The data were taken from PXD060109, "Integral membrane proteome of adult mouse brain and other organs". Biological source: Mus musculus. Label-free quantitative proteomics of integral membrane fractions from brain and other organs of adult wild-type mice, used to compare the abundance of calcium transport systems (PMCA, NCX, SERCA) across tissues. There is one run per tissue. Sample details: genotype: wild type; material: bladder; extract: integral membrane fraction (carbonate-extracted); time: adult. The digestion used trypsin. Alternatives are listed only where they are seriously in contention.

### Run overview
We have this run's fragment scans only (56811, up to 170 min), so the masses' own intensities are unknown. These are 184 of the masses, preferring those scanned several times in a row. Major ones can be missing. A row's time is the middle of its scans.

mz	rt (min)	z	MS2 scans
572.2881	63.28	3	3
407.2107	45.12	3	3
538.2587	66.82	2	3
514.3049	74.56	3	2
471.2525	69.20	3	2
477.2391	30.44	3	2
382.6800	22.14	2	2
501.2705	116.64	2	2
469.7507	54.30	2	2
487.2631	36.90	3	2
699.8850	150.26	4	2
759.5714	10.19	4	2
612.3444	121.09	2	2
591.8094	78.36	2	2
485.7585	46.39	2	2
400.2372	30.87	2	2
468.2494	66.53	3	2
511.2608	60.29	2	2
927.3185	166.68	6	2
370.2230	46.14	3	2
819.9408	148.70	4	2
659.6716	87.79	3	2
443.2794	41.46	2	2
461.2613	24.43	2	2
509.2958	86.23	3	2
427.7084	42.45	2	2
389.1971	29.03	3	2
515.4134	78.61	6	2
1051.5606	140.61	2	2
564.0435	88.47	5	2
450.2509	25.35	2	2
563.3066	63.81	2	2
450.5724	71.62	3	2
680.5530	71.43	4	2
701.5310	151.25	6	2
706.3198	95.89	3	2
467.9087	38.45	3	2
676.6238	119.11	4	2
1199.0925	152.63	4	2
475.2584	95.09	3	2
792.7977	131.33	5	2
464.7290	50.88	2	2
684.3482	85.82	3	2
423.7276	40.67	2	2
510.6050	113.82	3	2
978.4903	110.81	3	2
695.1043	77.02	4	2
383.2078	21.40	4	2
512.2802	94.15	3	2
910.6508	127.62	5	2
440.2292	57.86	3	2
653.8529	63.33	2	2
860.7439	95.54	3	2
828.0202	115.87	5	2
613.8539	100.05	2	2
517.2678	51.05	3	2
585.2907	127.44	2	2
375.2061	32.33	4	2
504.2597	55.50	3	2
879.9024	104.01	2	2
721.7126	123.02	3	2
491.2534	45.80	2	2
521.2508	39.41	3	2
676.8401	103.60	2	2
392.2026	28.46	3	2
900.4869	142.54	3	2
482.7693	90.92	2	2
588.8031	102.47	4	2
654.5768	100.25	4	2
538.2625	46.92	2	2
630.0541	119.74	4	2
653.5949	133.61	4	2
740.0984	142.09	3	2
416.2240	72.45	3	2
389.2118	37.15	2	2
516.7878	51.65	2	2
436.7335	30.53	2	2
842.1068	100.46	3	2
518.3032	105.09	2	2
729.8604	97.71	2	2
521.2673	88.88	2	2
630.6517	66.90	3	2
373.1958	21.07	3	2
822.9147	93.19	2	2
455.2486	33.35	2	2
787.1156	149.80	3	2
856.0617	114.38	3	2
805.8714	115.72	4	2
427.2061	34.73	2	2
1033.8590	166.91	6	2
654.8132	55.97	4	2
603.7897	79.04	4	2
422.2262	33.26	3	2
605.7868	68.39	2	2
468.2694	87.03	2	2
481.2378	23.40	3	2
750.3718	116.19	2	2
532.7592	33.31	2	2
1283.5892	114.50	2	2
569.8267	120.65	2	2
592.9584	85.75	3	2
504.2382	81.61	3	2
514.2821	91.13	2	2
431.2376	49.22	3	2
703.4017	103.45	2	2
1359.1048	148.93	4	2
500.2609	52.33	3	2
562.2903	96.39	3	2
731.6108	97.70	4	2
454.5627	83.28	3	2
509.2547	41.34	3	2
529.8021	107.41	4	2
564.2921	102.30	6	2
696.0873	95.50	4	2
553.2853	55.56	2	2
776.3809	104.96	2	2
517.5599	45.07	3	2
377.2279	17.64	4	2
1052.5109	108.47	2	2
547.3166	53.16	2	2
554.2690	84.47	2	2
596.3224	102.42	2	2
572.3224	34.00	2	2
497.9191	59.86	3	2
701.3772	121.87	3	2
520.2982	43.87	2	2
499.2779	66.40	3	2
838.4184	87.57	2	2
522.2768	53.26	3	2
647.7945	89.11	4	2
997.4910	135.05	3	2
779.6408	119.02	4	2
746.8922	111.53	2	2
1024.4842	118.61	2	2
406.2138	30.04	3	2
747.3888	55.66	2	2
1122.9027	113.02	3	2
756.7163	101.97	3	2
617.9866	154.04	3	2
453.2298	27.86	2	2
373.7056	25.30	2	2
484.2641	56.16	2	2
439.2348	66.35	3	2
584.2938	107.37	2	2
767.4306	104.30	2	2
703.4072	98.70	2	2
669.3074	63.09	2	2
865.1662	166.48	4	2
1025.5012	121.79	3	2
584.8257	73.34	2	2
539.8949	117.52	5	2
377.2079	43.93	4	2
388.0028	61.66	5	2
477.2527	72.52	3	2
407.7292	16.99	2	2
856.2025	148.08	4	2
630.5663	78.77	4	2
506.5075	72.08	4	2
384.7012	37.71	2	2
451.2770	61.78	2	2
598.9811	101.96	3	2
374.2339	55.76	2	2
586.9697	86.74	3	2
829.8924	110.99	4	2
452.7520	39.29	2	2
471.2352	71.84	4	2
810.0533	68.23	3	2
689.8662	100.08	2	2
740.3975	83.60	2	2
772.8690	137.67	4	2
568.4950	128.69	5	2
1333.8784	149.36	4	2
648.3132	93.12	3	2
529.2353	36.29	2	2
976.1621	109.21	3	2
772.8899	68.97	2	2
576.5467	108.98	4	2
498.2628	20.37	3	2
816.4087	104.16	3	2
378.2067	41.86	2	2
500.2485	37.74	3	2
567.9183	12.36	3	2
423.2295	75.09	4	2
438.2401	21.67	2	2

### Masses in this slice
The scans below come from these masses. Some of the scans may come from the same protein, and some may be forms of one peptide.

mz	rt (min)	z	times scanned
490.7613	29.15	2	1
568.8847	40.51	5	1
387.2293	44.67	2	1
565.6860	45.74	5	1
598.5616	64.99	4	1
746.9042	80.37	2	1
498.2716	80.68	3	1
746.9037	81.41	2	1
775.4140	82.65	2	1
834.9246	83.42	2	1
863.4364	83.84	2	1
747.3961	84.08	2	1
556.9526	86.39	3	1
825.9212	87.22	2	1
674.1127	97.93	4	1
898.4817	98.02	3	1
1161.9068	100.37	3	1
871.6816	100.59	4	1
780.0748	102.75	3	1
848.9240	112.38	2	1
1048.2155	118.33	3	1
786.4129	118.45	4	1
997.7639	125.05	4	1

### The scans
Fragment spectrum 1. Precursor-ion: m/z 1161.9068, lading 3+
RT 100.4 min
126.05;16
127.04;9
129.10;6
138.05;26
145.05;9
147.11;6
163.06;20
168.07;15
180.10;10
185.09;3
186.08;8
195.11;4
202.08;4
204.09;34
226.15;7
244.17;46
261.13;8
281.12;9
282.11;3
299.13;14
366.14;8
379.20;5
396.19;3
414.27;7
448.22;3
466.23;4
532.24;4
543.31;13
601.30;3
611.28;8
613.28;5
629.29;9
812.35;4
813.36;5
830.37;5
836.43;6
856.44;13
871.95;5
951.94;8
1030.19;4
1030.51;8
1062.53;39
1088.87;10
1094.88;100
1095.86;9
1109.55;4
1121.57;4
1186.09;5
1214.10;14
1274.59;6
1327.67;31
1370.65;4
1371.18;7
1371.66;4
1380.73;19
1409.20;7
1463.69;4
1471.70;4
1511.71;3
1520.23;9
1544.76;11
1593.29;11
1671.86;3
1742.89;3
Candidate: NSPPPSSYPSVENTGGAVAGPHPGGSLLPTDEGLPK
Probability correct: 90%
Source protein: NADH:ubiquinone oxidoreductase core subunit V3 (Ndufv3, Q3U422)
Peak assignments:
ion	m/z
y1	147.11
y2	244.17
y4	414.27
y5	543.31
y8	856.44
y14	1380.73
y17	1671.86
y17 2+	836.43
y18	1742.89
y18 2+	871.95
y24 2+	1121.57
y25 2+	1186.09
y28 2+	1327.67
y29 2+	1409.20
y32 2+	1544.76
y33 2+	1593.29
y33 3+	1062.53
y34 3+	1094.88
b2	202.08
b3	299.13
b4	396.19
b8	830.37
y1-H2O	129.10
y2-H2O	226.15
b3-H2O	281.12
b3-NH3	282.11
b8-H2O	812.35
PPPSS internal	466.23
PPSSY internal	532.24
PTDEGL internal	613.28
PPPSSY internal	629.29

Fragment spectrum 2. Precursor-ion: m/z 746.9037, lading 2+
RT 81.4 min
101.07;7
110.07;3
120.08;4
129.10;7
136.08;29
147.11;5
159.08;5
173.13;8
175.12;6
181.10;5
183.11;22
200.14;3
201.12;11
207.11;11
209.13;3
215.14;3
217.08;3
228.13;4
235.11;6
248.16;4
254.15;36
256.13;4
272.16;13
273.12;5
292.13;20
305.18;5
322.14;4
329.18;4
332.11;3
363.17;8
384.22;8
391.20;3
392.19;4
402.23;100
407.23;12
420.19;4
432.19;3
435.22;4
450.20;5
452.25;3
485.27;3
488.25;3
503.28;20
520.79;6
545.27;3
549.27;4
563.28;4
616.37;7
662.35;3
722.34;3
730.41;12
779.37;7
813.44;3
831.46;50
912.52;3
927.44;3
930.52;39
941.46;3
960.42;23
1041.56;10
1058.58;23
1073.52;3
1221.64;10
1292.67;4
Candidate: LSAYQVTNLTPGTK
Probability correct: 99%
Source protein: Uroplakin-2 (Upk2, P38575)
Peak assignments:
ion	m/z
y1	147.11
y2	248.16
y3	305.18
y4	402.23
y5	503.28
y6	616.37
y7	730.41
y8	831.46
y9	930.52
y10	1058.58
y11	1221.64
b2	201.12
b3	272.16
b4	435.22
b5	563.28
b6	662.35
y1-H2O	129.10
y4-H2O	384.22
y5-H2O	485.27
y8-H2O	813.44
y8-H2O 2+	407.23
y10-NH3	1041.56
y10-H2O 2+	520.79
b2-H2O	183.11
b3-H2O	254.15
b5-H2O	545.27
a2	173.13
SA internal	159.08
QV-CO internal	200.14
AY-CO internal	207.11
LT internal	215.14
QV internal	228.13
AY internal	235.11
TPG internal	256.13
YQ internal	292.13
SAY internal	322.14
QVT internal	329.18
AYQ internal	363.17
SAYQ internal	450.20
imm Q	101.07
imm Y	136.08

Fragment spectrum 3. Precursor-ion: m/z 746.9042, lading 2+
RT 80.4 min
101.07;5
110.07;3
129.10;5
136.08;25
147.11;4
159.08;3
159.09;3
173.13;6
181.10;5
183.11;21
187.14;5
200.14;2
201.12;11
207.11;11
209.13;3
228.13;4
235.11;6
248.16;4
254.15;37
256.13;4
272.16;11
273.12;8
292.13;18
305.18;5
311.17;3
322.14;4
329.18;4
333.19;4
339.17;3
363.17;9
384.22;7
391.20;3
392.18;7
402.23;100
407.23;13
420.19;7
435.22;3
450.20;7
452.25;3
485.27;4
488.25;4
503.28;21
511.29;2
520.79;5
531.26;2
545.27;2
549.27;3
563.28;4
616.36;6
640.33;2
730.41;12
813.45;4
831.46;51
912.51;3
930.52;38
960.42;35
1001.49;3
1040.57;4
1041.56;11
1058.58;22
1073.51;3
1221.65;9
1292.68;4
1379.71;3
The same precursor as scan 2. Shared peaks include scan 2's y4, y5, y6, y7, y8, y9, y10 and y11.
Candidate: LSAYQVTNLTPGTK
Probability correct: 99%
Source protein: Uroplakin-2 (Upk2, P38575)
Peak assignments:
ion	m/z
y1	147.11
y2	248.16
y3	305.18
y4	402.23
y5	503.28
y6	616.36
y7	730.41
y8	831.46
y9	930.52
y10	1058.58
y11	1221.65
y12	1292.68
y13	1379.71
b2	201.12
b3	272.16
b4	435.22
b5	563.28
y1-H2O	129.10
y4-H2O	384.22
y5-H2O	485.27
y8-H2O	813.45
y8-H2O 2+	407.23
y9-H2O	912.51
y10-H2O	1040.57
y10-NH3	1041.56
y10-H2O 2+	520.79
b2-H2O	183.11
b3-H2O	254.15
b5-H2O	545.27
a2	173.13
SA internal	159.08
QV-CO internal	200.14
AY-CO internal	207.11
QV internal	228.13
AY internal	235.11
TPG internal	256.13
YQ internal	292.13
QVT-H2O internal	311.17
SAY internal	322.14
QVT internal	329.18
AYQ internal	363.17
YQV internal	391.20
SAYQ internal	450.20
imm Q	101.07
imm Y	136.08

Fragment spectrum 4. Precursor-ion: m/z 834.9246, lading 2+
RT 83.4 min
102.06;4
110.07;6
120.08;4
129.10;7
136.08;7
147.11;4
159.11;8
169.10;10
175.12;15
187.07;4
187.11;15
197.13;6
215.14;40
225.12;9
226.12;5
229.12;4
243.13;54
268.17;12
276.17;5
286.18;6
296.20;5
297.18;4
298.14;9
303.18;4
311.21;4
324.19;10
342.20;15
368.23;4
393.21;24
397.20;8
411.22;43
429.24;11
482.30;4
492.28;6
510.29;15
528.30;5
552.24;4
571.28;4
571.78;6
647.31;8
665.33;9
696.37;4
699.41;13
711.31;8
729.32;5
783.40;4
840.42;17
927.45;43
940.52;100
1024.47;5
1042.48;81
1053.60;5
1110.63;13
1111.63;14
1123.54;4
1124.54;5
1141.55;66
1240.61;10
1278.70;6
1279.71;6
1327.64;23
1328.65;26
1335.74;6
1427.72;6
Candidate: ELVSVVDSGSGYTVTR
Probability correct: 99%
Source protein: Uroplakin-2 (Upk2, P38575)
Peak assignments:
ion	m/z
y1	175.12
y2	276.17
y6	696.37
y7	783.40
y8	840.42
y9	927.45
y10	1042.48
y11	1141.55
y11 2+	571.28
y12	1240.61
y13	1327.64
b2	243.13
b3	342.20
b4	429.24
b5	528.30
y10-H2O	1024.47
y11-H2O	1123.54
b2-H2O	225.12
b3-H2O	324.19
b4-H2O	411.22
b5-H2O	510.29
a1	102.06
a2	215.14
VS-CO internal	159.11
VS-H2O internal	169.10
VS internal	187.11
VSV-H2O internal	268.17
VSV internal	286.18
imm Y	136.08
y11 2+ M+1	571.78
y11-H2O M+1	1124.54
y13 M+1	1328.65

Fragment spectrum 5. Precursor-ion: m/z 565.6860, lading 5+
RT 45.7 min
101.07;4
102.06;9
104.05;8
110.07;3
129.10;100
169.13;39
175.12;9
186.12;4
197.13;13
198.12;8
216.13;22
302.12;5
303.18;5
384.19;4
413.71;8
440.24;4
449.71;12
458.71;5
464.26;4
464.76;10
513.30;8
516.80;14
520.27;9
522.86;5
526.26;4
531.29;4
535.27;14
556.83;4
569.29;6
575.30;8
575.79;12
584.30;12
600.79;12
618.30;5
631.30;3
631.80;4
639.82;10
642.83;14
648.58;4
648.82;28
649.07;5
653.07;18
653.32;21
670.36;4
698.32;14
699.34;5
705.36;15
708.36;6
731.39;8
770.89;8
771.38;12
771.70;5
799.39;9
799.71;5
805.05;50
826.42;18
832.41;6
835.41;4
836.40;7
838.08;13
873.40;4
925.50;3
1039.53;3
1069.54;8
Candidate: SKPVTSRPQSSEMLEQNVKEEHQR
Probability correct: 99%
Source protein: NADH:ubiquinone oxidoreductase core subunit V3 (Ndufv3, Q3U422)
Peak assignments:
ion	m/z
y1	175.12
y2	303.18
y3	440.24
y4	569.29
y5	698.32
y6	826.42
y6 2+	413.71
y7	925.50
y8	1039.53
y8 2+	520.27
y9 2+	584.30
y10 2+	648.82
y11 2+	705.36
y12 2+	770.89
y13 2+	835.41
y19 3+	771.38
y20 3+	805.05
y21 3+	838.08
b2	216.13
b5	513.30
b12 2+	642.83
b13 2+	708.36
y9-H2O 2+	575.30
y9-NH3 2+	575.79
y10-H2O 2+	639.82
b2-H2O	198.12
b13-H2O 2+	699.34
PV-CO internal	169.13
PV internal	197.13
imm Q	101.07
imm E	102.06
imm M	104.05
imm H	110.07

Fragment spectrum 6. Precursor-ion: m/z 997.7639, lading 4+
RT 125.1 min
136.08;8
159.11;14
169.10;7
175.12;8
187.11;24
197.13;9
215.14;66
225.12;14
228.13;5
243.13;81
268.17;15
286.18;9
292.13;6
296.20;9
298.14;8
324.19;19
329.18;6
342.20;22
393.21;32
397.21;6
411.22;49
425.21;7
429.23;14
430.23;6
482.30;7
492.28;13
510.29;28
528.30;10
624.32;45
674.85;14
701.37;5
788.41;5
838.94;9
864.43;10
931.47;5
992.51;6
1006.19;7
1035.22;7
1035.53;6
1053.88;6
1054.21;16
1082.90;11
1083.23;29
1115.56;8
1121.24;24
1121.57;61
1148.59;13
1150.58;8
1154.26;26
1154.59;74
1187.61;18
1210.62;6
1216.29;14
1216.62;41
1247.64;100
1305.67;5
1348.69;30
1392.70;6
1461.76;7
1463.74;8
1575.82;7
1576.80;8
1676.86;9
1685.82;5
Compared with scan 4, this peptide measures about 2319.19 Da heavier. Shared peaks include that scan's b2, b3, b4, b5 and y1.
Candidate: ELVSVVDSGSGYTVTRLSAYQVTNLTPGTKYYISYR
Probability correct: 99%
Source protein: Uroplakin-2 (Upk2, P38575)
Peak assignments:
ion	m/z
y1	175.12
y3	425.21
y5	701.37
y6	864.43
y7	992.51
y9	1150.58
y10	1247.64
y10 2+	624.32
y11	1348.69
y11 2+	674.85
y12	1461.76
y13	1575.82
y13 2+	788.41
y14	1676.86
y14 2+	838.94
y28 3+	1053.88
y30 3+	1121.24
y33 3+	1216.29
b2	243.13
b3	342.20
b4	429.23
b5	528.30
b2-H2O	225.12
b3-H2O	324.19
b4-H2O	411.22
b5-H2O	510.29
a2	215.14
VS-CO internal	159.11
VS-H2O internal	169.10
VS internal	187.11
QV internal	228.13
VSV-H2O internal	268.17
VSV internal	286.18
YQ internal	292.13
QVT internal	329.18
TKY internal	393.21
TNLT internal	430.23
imm Y	136.08
y28 3+ M+1	1054.21
y30 3+ M+1	1121.57
y33 3+ M+1	1216.62

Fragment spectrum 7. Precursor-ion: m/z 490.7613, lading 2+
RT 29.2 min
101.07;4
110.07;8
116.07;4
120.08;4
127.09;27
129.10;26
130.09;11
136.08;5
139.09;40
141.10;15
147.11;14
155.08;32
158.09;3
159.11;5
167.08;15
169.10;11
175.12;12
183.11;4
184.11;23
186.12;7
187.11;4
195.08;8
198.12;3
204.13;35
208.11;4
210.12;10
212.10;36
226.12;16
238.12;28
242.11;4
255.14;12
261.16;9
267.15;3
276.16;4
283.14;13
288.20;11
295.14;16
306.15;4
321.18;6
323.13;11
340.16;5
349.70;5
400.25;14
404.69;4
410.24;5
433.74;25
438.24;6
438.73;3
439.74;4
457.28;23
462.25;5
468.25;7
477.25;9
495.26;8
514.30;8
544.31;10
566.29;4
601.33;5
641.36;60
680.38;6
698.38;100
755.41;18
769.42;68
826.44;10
Candidate: none found

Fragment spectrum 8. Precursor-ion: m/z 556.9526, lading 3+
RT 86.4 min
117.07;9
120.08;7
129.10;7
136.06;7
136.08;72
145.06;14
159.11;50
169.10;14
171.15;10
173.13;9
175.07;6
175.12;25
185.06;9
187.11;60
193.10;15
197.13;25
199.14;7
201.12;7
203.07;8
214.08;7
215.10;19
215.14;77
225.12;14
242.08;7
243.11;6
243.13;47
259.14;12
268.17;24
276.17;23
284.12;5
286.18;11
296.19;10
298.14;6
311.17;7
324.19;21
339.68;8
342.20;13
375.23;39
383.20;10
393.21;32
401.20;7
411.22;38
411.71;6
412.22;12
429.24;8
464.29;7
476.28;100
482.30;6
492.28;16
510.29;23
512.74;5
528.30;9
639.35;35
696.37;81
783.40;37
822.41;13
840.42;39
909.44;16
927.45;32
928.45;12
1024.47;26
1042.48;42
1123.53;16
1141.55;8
Same neutral mass as scan 4, in a different charge state, but 3 min later. Shared peaks include scan 4's y1, y2, y6, y7, y8, y9, y10 and y11.
Candidate: ELVSVVDSGSGYTVTR
Probability correct: 99%
Source protein: Uroplakin-2 (Upk2, P38575)
Peak assignments:
ion	m/z
y1	175.12
y2	276.17
y3	375.23
y4	476.28
y5	639.35
y6	696.37
y7	783.40
y8	840.42
y9	927.45
y10	1042.48
y11	1141.55
b2	243.13
b3	342.20
b4	429.24
b5	528.30
y2-NH3	259.14
y5-H2O 2+	311.17
y6-H2O 2+	339.68
y7-H2O 2+	383.20
y8-H2O	822.41
y8-H2O 2+	411.71
y9-H2O	909.44
y10-H2O	1024.47
y10-H2O 2+	512.74
y11-H2O	1123.53
b2-H2O	225.12
b3-H2O	324.19
b4-H2O	411.22
b5-H2O	510.29
a2	215.14
SG-CO internal	117.07
SG internal	145.06
VS-CO internal	159.11
VS-H2O internal	169.10
VV-CO internal	171.15
TV-CO internal	173.13
DS-CO internal	175.07
DS-H2O internal	185.06
VS internal	187.11
VV internal	199.14
TV internal	201.12
DS internal	203.07
VD internal	215.10
VSV-H2O internal	268.17
VSV internal	286.18
SVVD internal	401.20
imm Y	136.08

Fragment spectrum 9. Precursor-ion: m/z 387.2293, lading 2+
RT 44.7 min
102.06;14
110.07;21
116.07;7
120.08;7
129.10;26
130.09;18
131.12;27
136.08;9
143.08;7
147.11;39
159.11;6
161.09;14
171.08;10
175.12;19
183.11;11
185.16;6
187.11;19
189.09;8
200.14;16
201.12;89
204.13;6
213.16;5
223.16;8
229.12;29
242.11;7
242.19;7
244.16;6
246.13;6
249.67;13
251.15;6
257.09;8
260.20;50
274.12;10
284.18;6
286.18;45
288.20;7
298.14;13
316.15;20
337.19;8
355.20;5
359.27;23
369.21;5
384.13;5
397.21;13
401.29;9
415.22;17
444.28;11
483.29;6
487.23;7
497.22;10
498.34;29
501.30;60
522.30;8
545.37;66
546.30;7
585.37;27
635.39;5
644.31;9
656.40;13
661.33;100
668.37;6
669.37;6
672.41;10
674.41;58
Candidate: TSSPLLR
Probability correct: 90%
Source protein: NADH:ubiquinone oxidoreductase core subunit V3 (Ndufv3, Q3U422)
Peak assignments:
ion	m/z
y1	175.12
y2	288.20
y3	401.29
y4	498.34
y4 2+	249.67
y5	585.37
y6	672.41
b2	189.09
y5-H2O 2+	284.18
b2-H2O	171.08
a2	161.09

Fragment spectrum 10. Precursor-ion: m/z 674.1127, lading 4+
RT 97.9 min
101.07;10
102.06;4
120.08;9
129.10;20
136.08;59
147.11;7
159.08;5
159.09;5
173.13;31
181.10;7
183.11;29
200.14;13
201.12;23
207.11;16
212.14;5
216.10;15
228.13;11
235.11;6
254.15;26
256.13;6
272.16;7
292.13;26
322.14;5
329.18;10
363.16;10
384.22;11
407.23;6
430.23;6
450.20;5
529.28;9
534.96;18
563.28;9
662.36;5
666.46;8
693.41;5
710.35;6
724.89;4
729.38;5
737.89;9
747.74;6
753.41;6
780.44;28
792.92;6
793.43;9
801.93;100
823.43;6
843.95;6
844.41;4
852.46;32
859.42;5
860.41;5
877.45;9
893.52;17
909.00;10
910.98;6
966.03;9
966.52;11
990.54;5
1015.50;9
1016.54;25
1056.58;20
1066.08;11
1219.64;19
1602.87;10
Relative to scan 3, this peptide measures about 1200.63 Da heavier. Shared peaks include scan 3's b2, b3, b5 and y1. Shifted by that mass: scan 3's y4 to 1602.87 (y13 here).
Candidate: LSAYQVTNLTPGTKYYISYRVQK
Probability correct: 99%
Source protein: Uroplakin-2 (Upk2, P38575)
Peak assignments:
ion	m/z
y1	147.11
y5	693.41
y6	780.44
y7	893.52
y8	1056.58
y9	1219.64
y9 3+	407.23
y11 2+	724.89
y12 2+	753.41
y13	1602.87
y13 2+	801.93
y13 3+	534.96
y14 2+	852.46
y15 2+	909.00
y16 2+	966.03
y17 2+	1016.54
y18 2+	1066.08
b2	201.12
b3	272.16
b5	563.28
b6	662.36
b8	877.45
b9	990.54
b14 2+	737.89
y1-H2O	129.10
y13-H2O 2+	792.92
y13-NH3 2+	793.43
y14-NH3 2+	843.95
b2-H2O	183.11
b3-H2O	254.15
b8-NH3	860.41
b14-NH3 2+	729.38
a2	173.13
SA internal	159.08
QV-CO internal	200.14
AY-CO internal	207.11
TN internal	216.10
QV internal	228.13
AY internal	235.11
TPG internal	256.13
YQ internal	292.13
SAY internal	322.14
QVT internal	329.18
AYQ internal	363.16
PGTK internal	384.22
TNLT internal	430.23
SAYQ internal	450.20
PGTKYY internal	710.35
imm Q	101.07
imm Y	136.08
y16 2+ M+1	966.52

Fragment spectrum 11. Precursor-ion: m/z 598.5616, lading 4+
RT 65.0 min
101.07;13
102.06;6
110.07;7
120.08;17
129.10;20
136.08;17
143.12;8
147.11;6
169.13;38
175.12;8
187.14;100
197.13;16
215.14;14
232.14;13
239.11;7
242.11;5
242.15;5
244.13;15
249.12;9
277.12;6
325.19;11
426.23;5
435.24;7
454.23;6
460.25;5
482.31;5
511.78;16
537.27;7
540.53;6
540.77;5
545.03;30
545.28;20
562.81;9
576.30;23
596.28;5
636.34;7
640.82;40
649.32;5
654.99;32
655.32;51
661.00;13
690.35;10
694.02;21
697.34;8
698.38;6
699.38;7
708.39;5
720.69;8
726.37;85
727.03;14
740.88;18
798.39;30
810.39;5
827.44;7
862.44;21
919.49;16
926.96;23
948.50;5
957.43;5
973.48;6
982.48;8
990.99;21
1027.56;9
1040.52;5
Candidate: TLPVQEKDTVEESARPHLEGR
Probability correct: 99%
Source protein: NADH:ubiquinone oxidoreductase core subunit V3 (Ndufv3, Q3U422)
Peak assignments:
ion	m/z
y1	175.12
y2	232.14
y9 2+	511.78
y10 2+	576.30
y11 2+	640.82
y12 2+	690.35
y13 2+	740.88
y14 2+	798.39
y15 2+	862.44
y16 2+	926.96
y17 2+	990.99
y17 3+	661.00
y18 2+	1040.52
y18 3+	694.02
y19 3+	726.37
y19 4+	545.03
b2	215.14
y17-NH3 2+	982.48
b2-H2O	197.13
a2	187.14
KD internal	244.13
PVQ internal	325.19
PVQE internal	454.23
imm Q	101.07
imm E	102.06
imm H	110.07
y19 4+ M+1	545.28

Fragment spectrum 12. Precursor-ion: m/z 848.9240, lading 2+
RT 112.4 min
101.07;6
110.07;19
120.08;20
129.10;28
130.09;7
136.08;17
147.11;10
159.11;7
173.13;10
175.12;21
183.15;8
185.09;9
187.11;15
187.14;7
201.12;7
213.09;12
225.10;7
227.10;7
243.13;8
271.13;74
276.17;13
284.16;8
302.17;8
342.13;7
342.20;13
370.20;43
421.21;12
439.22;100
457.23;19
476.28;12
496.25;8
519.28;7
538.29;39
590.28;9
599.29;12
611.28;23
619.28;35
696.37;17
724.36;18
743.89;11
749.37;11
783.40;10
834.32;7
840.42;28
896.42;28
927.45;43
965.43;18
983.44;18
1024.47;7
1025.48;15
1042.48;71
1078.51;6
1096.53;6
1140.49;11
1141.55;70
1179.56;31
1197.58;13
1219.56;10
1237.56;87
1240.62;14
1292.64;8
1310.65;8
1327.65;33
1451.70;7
Compared with scan 8, the neutral mass is about 28.00 Da heavier. Recurring here: scan 8's y2, y4, y6, y7, y8, y9, y10 and y11. Shifted by that mass: that scan's b2 to 271.13, b3 to 370.20, b4 to 457.23.
Candidate: [Formyl]-ELVSVVDSGSGYTVTR
Probability correct: 90%
Source protein: Uroplakin-2 (Upk2, P38575)
Peak assignments:
ion	m/z
y1	175.12
y2	276.17
y4	476.28
y6	696.37
y7	783.40
y8	840.42
y9	927.45
y10	1042.48
y11	1141.55
y12	1240.62
y13	1327.65
b2	271.13
b3	370.20
b4	457.23
y10-H2O	1024.47
b4-H2O	439.22
b5-H2O	538.29
a2	243.13
a3	342.20
VS-CO internal	159.11
TV-CO internal	173.13
VS internal	187.11
TV internal	201.12
TVT-H2O internal	284.16
TVT internal	302.17
GYTV internal	421.21
imm Y	136.08

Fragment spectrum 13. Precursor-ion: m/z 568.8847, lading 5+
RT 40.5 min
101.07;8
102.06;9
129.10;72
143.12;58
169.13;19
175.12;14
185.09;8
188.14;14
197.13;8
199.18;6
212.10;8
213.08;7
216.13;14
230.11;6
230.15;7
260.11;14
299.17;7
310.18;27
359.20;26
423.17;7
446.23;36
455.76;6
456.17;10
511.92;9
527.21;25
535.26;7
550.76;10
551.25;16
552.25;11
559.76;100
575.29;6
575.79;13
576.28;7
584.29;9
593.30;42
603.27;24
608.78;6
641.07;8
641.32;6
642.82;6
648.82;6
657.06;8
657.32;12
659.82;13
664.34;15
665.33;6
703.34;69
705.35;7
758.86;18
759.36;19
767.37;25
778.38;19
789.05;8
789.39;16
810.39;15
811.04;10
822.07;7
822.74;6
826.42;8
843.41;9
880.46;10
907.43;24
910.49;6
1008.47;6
Relative to scan 5, the neutral mass is about 15.99 Da heavier. The peaks in common include scan 5's b2, b12 2+, y1, y6, y9 2+, y10 2+ and y11 2+. Shifted by that mass, divided by the ion's charge: that scan's y13 2+ to 843.41, y20 3+ to 810.39.
Candidate: SKPVTSRPQSSEM[Oxidation]LEQNVKEEHQR
Probability correct: 90%
Source protein: NADH:ubiquinone oxidoreductase core subunit V3 (Ndufv3, Q3U422)
Peak assignments:
ion	m/z
y1	175.12
y6	826.42
y9 2+	584.29
y10 2+	648.82
y11 2+	705.35
y13 2+	843.41
y20 3+	810.39
b2	216.13
b12 2+	642.82
y4-NH3	552.25
y9-H2O 2+	575.29
y9-NH3 2+	575.79
a2	188.14
imm Q	101.07
imm E	102.06
Probable co-eluting peptide: QTENAFSPSR, charge 2, m/z 568.77; its peaks: b2 230.11, y3 359.20, y4 446.23, y5 593.30, y6 664.34, y7 778.38, y8 907.43, y9 1008.47

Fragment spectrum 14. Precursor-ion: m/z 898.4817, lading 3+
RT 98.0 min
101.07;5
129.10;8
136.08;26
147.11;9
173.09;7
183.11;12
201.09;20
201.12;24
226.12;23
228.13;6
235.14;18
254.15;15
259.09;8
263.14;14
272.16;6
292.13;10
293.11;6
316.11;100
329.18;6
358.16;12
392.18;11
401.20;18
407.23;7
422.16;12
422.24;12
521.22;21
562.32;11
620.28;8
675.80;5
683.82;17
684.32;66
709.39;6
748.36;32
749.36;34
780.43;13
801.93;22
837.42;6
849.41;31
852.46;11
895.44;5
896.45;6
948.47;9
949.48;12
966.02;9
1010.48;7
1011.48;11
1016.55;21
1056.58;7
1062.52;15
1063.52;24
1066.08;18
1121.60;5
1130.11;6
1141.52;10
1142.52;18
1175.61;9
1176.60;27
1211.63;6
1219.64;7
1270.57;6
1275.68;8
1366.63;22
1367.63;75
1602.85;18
Same neutral mass as scan 10, at another charge and at about the same time. Recurring here: that scan's y8, y9, y13, y13 2+, y14 2+, y16 2+, y17 2+ and y18 2+.
Candidate: LSAYQVTNLTPGTKYYISYRVQK
Probability correct: 99%
Source protein: Uroplakin-2 (Upk2, P38575)
Peak assignments:
ion	m/z
y1	147.11
y6	780.43
y8	1056.58
y9	1219.64
y13	1602.85
y13 2+	801.93
y14 2+	852.46
y16 2+	966.02
y17 2+	1016.55
y18 2+	1066.08
y19 2+	1130.11
y20 2+	1211.63
b2	201.12
b3	272.16
y1-H2O	129.10
y19-NH3 2+	1121.60
b2-H2O	183.11
b3-H2O	254.15
QVT internal	329.18
imm Q	101.07
imm Y	136.08
Probable co-eluting peptide: VYEEVLNVTPNDGFAK, charge 2, m/z 897.95; its peaks: b2 263.14, b3 392.18, y4 422.24, b4 521.22, y7 748.36, y8 849.41, y9 948.47, y10 1062.52, y11 1175.61

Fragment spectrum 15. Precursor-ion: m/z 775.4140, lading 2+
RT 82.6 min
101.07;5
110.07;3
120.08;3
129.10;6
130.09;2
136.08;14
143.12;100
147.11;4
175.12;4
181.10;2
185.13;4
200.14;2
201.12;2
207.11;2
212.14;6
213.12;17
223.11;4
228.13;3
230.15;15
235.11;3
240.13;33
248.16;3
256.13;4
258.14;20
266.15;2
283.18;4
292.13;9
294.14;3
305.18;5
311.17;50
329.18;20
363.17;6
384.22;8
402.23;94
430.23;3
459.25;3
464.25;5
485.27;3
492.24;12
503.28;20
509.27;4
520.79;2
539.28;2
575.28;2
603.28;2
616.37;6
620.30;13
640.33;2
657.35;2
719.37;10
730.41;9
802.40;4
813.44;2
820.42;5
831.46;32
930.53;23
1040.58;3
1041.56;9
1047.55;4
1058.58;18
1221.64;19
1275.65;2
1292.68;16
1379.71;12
Compared with scan 3, the neutral mass is about 57.02 Da heavier. The peaks in common include scan 3's y6, y7, y8, y9, y10, y11, y12 and y13. Moved by the same mass: that scan's b2 to 258.14, b3 to 329.18, b4 to 492.24, b5 to 620.30.
Candidate: [Carbamidomethyl]-LSAYQVTNLTPGTK
Probability correct: 85%
Alternative assignments: other 15%
Source protein: Uroplakin-2 (Upk2, P38575)
Peak assignments:
ion	m/z
y1	147.11
y2	248.16
y3	305.18
y4	402.23
y5	503.28
y6	616.37
y7	730.41
y8	831.46
y9	930.53
y10	1058.58
y11	1221.64
y12	1292.68
y13	1379.71
b2	258.14
b3	329.18
b4	492.24
b5	620.30
b6	719.37
b7	820.42
b9	1047.55
y1-H2O	129.10
y1-NH3	130.09
y4-H2O	384.22
y5-H2O	485.27
y8-H2O	813.44
y10-NH3	1041.56
y10-H2O 2+	520.79
y12-NH3	1275.65
b2-H2O	240.13
b3-H2O	311.17
b7-H2O	802.40
a1	143.12
a2	230.15
a4	464.25
QV-CO internal	200.14
VT internal	201.12
AY-CO internal	207.11
QV internal	228.13
AY internal	235.11
TPG internal	256.13
YQ internal	292.13
AYQ internal	363.17
TNLT internal	430.23
imm Q	101.07
imm Y	136.08

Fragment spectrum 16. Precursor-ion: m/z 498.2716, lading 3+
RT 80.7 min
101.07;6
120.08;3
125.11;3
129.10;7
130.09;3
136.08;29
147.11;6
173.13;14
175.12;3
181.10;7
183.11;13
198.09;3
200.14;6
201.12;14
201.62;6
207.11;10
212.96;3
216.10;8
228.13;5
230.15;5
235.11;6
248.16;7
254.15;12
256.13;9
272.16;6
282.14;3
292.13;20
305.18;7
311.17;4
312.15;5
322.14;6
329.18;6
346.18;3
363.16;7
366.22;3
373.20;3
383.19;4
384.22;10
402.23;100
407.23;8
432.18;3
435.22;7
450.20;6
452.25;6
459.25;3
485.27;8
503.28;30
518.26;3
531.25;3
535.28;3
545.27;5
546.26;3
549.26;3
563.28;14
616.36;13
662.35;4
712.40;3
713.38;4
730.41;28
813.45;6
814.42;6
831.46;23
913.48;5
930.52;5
The same neutral mass as scan 2, in a different charge state. Recurring here: scan 2's y2, y3, y4, y5, y6, y7, y8 and y9.
Candidate: LSAYQVTNLTPGTK
Probability correct: 99%
Source protein: Uroplakin-2 (Upk2, P38575)
Peak assignments:
ion	m/z
y1	147.11
y2	248.16
y3	305.18
y4	402.23
y4 2+	201.62
y5	503.28
y6	616.36
y7	730.41
y8	831.46
y9	930.52
b2	201.12
b3	272.16
b4	435.22
b5	563.28
b6	662.35
y1-H2O	129.10
y1-NH3	130.09
y2-H2O	230.15
y4-H2O	384.22
y5-H2O	485.27
y7-H2O	712.40
y7-NH3	713.38
y8-H2O	813.45
y8-NH3	814.42
y8-H2O 2+	407.23
b2-H2O	183.11
b3-H2O	254.15
b5-H2O	545.27
b5-NH3	546.26
a2	173.13
a5	535.28
TN-H2O internal	198.09
QV-CO internal	200.14
AY-CO internal	207.11
TN internal	216.10
QV internal	228.13
AY internal	235.11
TPG internal	256.13
YQ internal	292.13
QVT-H2O internal	311.17
SAY internal	322.14
QVT internal	329.18
AYQ internal	363.16
SAYQ internal	450.20
imm Q	101.07
imm Y	136.08

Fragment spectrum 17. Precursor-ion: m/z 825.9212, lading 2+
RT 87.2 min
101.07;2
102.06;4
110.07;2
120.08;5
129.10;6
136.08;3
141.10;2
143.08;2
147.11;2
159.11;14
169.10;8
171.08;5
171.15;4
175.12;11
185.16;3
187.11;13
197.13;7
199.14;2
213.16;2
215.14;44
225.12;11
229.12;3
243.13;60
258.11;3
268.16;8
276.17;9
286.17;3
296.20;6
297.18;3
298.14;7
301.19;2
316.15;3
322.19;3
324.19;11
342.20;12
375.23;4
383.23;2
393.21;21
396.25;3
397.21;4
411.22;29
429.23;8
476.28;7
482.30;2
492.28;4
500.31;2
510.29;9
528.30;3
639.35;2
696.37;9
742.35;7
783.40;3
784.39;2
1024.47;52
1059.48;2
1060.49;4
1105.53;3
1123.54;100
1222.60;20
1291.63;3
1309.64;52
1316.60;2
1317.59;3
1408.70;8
Against scan 4, this peptide measures about 18.01 Da lighter. Shared peaks include scan 4's b2, b3, b4, b5, y1, y2, y6 and y7. Shifted by that mass: that scan's y10 to 1024.47, y11 to 1123.54, y12 to 1222.60, y13 to 1309.64.
Candidate: ELVSVVD[Dehydrated]SGSGYTVTR
Probability correct: 55%
Alternative assignments: ELVSVVDS[Dehydrated]GSGYTVTR 30%; other 15%
Source protein: Uroplakin-2 (Upk2, P38575)
Peak assignments for the leading candidate:
ion	m/z
y1	175.12
y2	276.17
y3	375.23
y4	476.28
y5	639.35
y6	696.37
y7	783.40
y10	1024.47
y11	1123.54
y12	1222.60
y13	1309.64
y14	1408.70
b2	243.13
b3	342.20
b4	429.23
b5	528.30
y11-H2O	1105.53
y13-H2O	1291.63
b2-H2O	225.12
b3-H2O	324.19
b4-H2O	411.22
b5-H2O	510.29
a1	102.06
a2	215.14
a5	500.31
VS-CO internal	159.11
VS-H2O internal	169.10
VV-CO internal	171.15
LV-CO internal	185.16
VS internal	187.11
VV internal	199.14
LV internal	213.16
VSV-H2O internal	268.16
VSV internal	286.17
imm Y	136.08

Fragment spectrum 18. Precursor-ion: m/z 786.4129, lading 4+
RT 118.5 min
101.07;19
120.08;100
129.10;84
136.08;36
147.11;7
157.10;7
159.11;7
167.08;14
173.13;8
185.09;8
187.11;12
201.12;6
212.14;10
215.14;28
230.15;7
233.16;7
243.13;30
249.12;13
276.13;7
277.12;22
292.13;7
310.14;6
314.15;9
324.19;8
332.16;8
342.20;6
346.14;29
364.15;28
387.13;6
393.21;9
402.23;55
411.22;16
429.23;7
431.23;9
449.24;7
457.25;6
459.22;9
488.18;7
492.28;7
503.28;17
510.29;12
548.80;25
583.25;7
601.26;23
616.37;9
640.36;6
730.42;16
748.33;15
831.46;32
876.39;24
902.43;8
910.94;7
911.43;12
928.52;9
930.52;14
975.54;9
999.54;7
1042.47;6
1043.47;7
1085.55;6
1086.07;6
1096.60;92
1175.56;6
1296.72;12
Against scan 6, the neutral mass is about 845.40 Da lighter. Shared peaks include scan 6's b2, b3 and b4. Shifted by that mass: scan 6's y7 to 147.11 (y1 here), y10 to 402.23 (y4 here), y11 to 503.28 (y5 here), y12 to 616.37 (y6 here), y14 to 831.46 (y8 here).
Candidate: ELVSVVDSGSGYTVTRLSAYQVTNLTPGTK
Probability correct: 90%
Source protein: Uroplakin-2 (Upk2, P38575)
Peak assignments:
ion	m/z
y1	147.11
y4	402.23
y5	503.28
y6	616.37
y8	831.46
y9	930.52
y18 2+	975.54
b2	243.13
b3	342.20
b4	429.23
y1-H2O	129.10
y2-H2O	230.15
b3-H2O	324.19
b4-H2O	411.22
b5-H2O	510.29
b12-H2O	1175.56
a2	215.14
imm Q	101.07
imm Y	136.08
Probable co-eluting peptide: FESLPAGSTLIFYK, charge 2, m/z 786.92; its peaks: b2 277.12, b3 364.15, y3 457.25, y10 1096.60, y12 1296.72

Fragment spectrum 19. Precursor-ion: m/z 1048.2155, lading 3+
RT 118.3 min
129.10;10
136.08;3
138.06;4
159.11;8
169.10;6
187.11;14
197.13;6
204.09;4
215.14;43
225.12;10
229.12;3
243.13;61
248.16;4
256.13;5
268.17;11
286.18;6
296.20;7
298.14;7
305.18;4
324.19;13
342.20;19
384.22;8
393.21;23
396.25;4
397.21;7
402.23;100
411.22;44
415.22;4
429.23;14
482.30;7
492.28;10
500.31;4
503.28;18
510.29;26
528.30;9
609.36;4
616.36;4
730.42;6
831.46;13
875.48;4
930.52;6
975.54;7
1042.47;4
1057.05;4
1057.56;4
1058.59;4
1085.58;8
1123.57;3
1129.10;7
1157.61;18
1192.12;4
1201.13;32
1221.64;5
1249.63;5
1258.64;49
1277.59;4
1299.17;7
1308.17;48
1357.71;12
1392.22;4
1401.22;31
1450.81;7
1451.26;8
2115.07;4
Same neutral mass as scan 18, in a different charge state and at about the same time. Recurring here: that scan's b3, b4, y4, y5, y6, y8, y9 and y18 2+.
Candidate: ELVSVVDSGSGYTVTRLSAYQVTNLTPGTK
Probability correct: 99%
Source protein: Uroplakin-2 (Upk2, P38575)
Peak assignments:
ion	m/z
y2	248.16
y3	305.18
y4	402.23
y5	503.28
y6	616.36
y8	831.46
y9	930.52
y10	1058.59
y11	1221.64
y16 2+	875.48
y18 2+	975.54
y20 2+	1085.58
y21 2+	1129.10
y22 2+	1157.61
y23 2+	1201.13
y24 2+	1258.64
y25 2+	1308.17
y26 2+	1357.71
y27 2+	1401.22
b2	243.13
b3	342.20
b4	429.23
b5	528.30
y1-H2O	129.10
y4-H2O	384.22
y23-H2O 2+	1192.12
y24-H2O 2+	1249.63
y25-H2O 2+	1299.17
y27-H2O 2+	1392.22
b2-H2O	225.12
b3-H2O	324.19
b4-H2O	411.22
b5-H2O	510.29
b6-H2O	609.36
a2	215.14
VS-CO internal	159.11
VS-H2O internal	169.10
VS internal	187.11
TPG internal	256.13
VSV-H2O internal	268.17
VSV internal	286.18
imm Y	136.08

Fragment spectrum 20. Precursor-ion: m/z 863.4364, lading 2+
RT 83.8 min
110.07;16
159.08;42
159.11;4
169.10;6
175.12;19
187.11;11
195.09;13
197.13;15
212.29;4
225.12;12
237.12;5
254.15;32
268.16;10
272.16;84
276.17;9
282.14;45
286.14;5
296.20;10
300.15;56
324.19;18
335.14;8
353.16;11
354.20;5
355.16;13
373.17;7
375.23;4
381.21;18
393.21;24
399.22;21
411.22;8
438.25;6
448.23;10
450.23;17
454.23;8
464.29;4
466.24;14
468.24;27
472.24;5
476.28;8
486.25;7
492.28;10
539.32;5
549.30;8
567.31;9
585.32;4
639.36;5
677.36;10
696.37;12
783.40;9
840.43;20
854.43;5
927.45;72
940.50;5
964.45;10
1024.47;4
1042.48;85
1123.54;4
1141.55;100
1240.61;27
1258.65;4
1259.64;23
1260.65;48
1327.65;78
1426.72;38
Against scan 8, the neutral mass is about 57.02 Da heavier. Shared peaks include that scan's y3, y4, y6, y7, y8, y9, y10 and y11. Moved by the same mass: that scan's b2 to 300.15, b3 to 399.22, b4 to 486.25, b5 to 585.32.
Candidate: E[Carbamidomethyl]LVSVVDSGSGYTVTR
Probability correct: 55%
Alternative assignments: [Carbamidomethyl]-ELVSVVDSGSGYTVTR 15%; other 30%
Source protein: Uroplakin-2 (Upk2, P38575), if the peptide is right
Peak assignments for the leading candidate:
ion	m/z
y1	175.12
y2	276.17
y3	375.23
y4	476.28
y6	696.37
y7	783.40
y8	840.43
y9	927.45
y10	1042.48
y11	1141.55
y12	1240.61
y13	1327.65
y14	1426.72
b2	300.15
b3	399.22
b4	486.25
b5	585.32
y10-H2O	1024.47
y11-H2O	1123.54
b2-H2O	282.14
b3-H2O	381.21
b4-H2O	468.24
b5-H2O	567.31
a1	159.08
a2	272.16
parent-H2O 2+	854.43
VS-CO internal	159.11
VS-H2O internal	169.10
VS internal	187.11

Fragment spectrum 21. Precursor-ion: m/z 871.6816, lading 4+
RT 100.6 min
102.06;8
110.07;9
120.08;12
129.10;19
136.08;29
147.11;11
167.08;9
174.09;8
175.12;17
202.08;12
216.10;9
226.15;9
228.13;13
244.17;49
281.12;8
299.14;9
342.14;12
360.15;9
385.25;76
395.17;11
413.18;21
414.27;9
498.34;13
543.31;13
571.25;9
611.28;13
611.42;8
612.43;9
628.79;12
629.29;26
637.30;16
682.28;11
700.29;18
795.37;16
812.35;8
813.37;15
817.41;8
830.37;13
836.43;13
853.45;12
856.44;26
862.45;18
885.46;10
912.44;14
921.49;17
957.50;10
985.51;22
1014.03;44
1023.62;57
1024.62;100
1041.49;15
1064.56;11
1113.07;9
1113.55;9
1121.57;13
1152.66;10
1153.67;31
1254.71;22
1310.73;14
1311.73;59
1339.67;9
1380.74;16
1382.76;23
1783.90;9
The same neutral mass as scan 1, in a different charge state and at about the same time. Recurring here: scan 1's y1, y2, y4, y5, y8, y14, y17 2+ and y24 2+.
Candidate: NSPPPSSYPSVENTGGAVAGPHPGGSLLPTDEGLPK
Probability correct: 90%
Source protein: NADH:ubiquinone oxidoreductase core subunit V3 (Ndufv3, Q3U422)
Peak assignments:
ion	m/z
y1	147.11
y2	244.17
y4	414.27
y5	543.31
y8	856.44
y14	1380.74
y17 2+	836.43
y19 2+	921.49
y21 2+	985.51
y22 2+	1014.03
y23 2+	1064.56
y24 2+	1121.57
y28 3+	885.46
b2	202.08
b3	299.14
b8	830.37
y1-H2O	129.10
y2-H2O	226.15
y24-NH3 2+	1113.07
b3-H2O	281.12
b8-H2O	812.35
a2	174.09
TGG internal	216.10
GAV internal	228.13
PPPSSY internal	629.29
imm E	102.06
imm H	110.07
imm Y	136.08

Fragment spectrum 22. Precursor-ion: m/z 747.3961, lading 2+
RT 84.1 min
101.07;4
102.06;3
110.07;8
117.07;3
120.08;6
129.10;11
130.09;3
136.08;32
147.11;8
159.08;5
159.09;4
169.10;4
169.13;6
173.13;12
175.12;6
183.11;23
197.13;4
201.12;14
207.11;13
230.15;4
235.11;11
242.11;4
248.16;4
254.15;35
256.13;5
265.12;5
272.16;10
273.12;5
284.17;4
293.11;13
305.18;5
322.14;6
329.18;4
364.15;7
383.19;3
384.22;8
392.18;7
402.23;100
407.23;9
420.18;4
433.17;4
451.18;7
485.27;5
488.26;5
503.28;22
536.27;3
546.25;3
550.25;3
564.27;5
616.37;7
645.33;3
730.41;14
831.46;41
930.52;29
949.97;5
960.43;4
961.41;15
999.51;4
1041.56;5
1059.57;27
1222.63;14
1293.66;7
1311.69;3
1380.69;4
Compared with scan 3, this peptide measures about 0.98 Da heavier. Recurring here: that scan's y2, y3, y4, y5, y6, y7, y8 and y9. Shifted by that mass: that scan's b5 to 564.27, y10 to 1059.57, y11 to 1222.63, y12 to 1293.66, y13 to 1380.69.
Candidate: LSAYQ[Deamidated]VTNLTPGTK
Probability correct: 99%
Source protein: Uroplakin-2 (Upk2, P38575)
Peak assignments:
ion	m/z
y1	147.11
y2	248.16
y3	305.18
y4	402.23
y5	503.28
y6	616.37
y7	730.41
y8	831.46
y9	930.52
y10	1059.57
y11	1222.63
y12	1293.66
y13	1380.69
b2	201.12
b3	272.16
b5	564.27
y1-H2O	129.10
y1-NH3	130.09
y2-H2O	230.15
y4-H2O	384.22
y5-H2O	485.27
y8-H2O 2+	407.23
y10-H2O	1041.56
b2-H2O	183.11
b3-H2O	254.15
b6-H2O	645.33
a2	173.13
a5	536.27
SA internal	159.08
AY-CO internal	207.11
AY internal	235.11
TPG internal	256.13
YQ[Deamidated]-CO internal	265.12
YQ[Deamidated] internal	293.11
SAY internal	322.14
TNL internal	329.18
AYQ[Deamidated] internal	364.15
YQ[Deamidated]V internal	392.18
SAYQ[Deamidated] internal	451.18
imm Y	136.08

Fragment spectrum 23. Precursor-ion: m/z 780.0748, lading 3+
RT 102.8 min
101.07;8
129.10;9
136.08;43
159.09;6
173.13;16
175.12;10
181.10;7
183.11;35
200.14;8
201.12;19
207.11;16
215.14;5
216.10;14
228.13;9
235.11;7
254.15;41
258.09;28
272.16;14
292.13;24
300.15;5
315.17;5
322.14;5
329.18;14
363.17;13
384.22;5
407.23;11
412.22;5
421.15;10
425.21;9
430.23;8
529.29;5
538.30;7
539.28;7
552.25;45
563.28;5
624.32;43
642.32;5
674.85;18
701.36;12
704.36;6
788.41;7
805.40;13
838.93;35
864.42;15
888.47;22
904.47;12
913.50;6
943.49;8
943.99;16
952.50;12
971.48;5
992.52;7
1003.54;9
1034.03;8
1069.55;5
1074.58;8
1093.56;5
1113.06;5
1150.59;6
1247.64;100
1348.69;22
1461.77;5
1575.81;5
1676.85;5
Against scan 10, the neutral mass is about 355.22 Da lighter. Recurring here: scan 10's b2, b3 and b5. Shifted by that mass: that scan's y6 to 425.21 (y3 here), y7 to 538.30 (y4 here), y8 to 701.36 (y5 here), y9 to 864.42 (y6 here), y13 to 1247.64 (y10 here).
Candidate: LSAYQVTNLTPGTKYYISYR
Probability correct: 99%
Source protein: Uroplakin-2 (Upk2, P38575)
Peak assignments:
ion	m/z
y1	175.12
y3	425.21
y4	538.30
y5	701.36
y6	864.42
y7	992.52
y8	1093.56
y9	1150.59
y10	1247.64
y10 2+	624.32
y11	1348.69
y11 2+	674.85
y12	1461.77
y13	1575.81
y13 2+	788.41
y14	1676.85
y14 2+	838.93
y15 2+	888.47
y16 2+	952.50
y17 2+	1034.03
y18 2+	1069.55
y19 2+	1113.06
b2	201.12
b3	272.16
b5	563.28
y16-H2O 2+	943.49
y16-NH3 2+	943.99
b2-H2O	183.11
b3-H2O	254.15
a2	173.13
QV-CO internal	200.14
AY-CO internal	207.11
LT internal	215.14
TN internal	216.10
QV internal	228.13
AY internal	235.11
YQ internal	292.13
VTN internal	315.17
SAY internal	322.14
QVT internal	329.18
AYQ internal	363.17
PGTK internal	384.22
TNLT internal	430.23
imm Q	101.07
imm Y	136.08

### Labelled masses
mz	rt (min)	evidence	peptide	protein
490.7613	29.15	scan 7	unassigned	-
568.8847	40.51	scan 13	SKPVTSRPQSSEM[Oxidation]LEQNVKEEHQR	Ndufv3
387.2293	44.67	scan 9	TSSPLLR	Ndufv3
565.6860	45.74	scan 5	SKPVTSRPQSSEMLEQNVKEEHQR	Ndufv3
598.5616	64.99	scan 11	TLPVQEKDTVEESARPHLEGR	Ndufv3
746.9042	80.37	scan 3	LSAYQVTNLTPGTK	Upk2
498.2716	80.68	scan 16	LSAYQVTNLTPGTK	Upk2
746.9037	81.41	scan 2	LSAYQVTNLTPGTK	Upk2
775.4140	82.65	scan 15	[Carbamidomethyl]-LSAYQVTNLTPGTK	Upk2
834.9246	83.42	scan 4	ELVSVVDSGSGYTVTR	Upk2
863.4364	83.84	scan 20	E[Carbamidomethyl]LVSVVDSGSGYTVTR (uncertain)	Upk2, if the peptide is right
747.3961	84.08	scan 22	LSAYQ[Deamidated]VTNLTPGTK	Upk2
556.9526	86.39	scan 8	ELVSVVDSGSGYTVTR	Upk2
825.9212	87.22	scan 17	ELVSVVD[Dehydrated]SGSGYTVTR (site uncertain)	Upk2
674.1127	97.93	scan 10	LSAYQVTNLTPGTKYYISYRVQK	Upk2
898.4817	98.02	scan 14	LSAYQVTNLTPGTKYYISYRVQK	Upk2
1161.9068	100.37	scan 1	NSPPPSSYPSVENTGGAVAGPHPGGSLLPTDEGLPK	Ndufv3
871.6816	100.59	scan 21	NSPPPSSYPSVENTGGAVAGPHPGGSLLPTDEGLPK	Ndufv3
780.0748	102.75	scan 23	LSAYQVTNLTPGTKYYISYR	Upk2
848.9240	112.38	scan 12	[Formyl]-ELVSVVDSGSGYTVTR	Upk2
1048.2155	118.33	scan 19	ELVSVVDSGSGYTVTRLSAYQVTNLTPGTK	Upk2
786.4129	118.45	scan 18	ELVSVVDSGSGYTVTRLSAYQVTNLTPGTK	Upk2
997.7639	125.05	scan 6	ELVSVVDSGSGYTVTRLSAYQVTNLTPGTKYYISYR	Upk2

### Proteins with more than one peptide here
- Scans 1, 5, 9, 11, 13 and 21: 4 peptides of NADH:ubiquinone oxidoreductase core subunit V3 (Ndufv3, Q3U422). These scans cover residues 79-114, 244-267, 342-348 and 378-398 of its 468 residues.
- Scans 2, 3, 4, 6, 8, 10, 12, 14, 15, 16, 17, 18, 19, 22 and 23: 6 peptides of Uroplakin-2 (Upk2, P38575). These scans cover residues 85-123 of its 184 residues. Scan 20 may belong here too.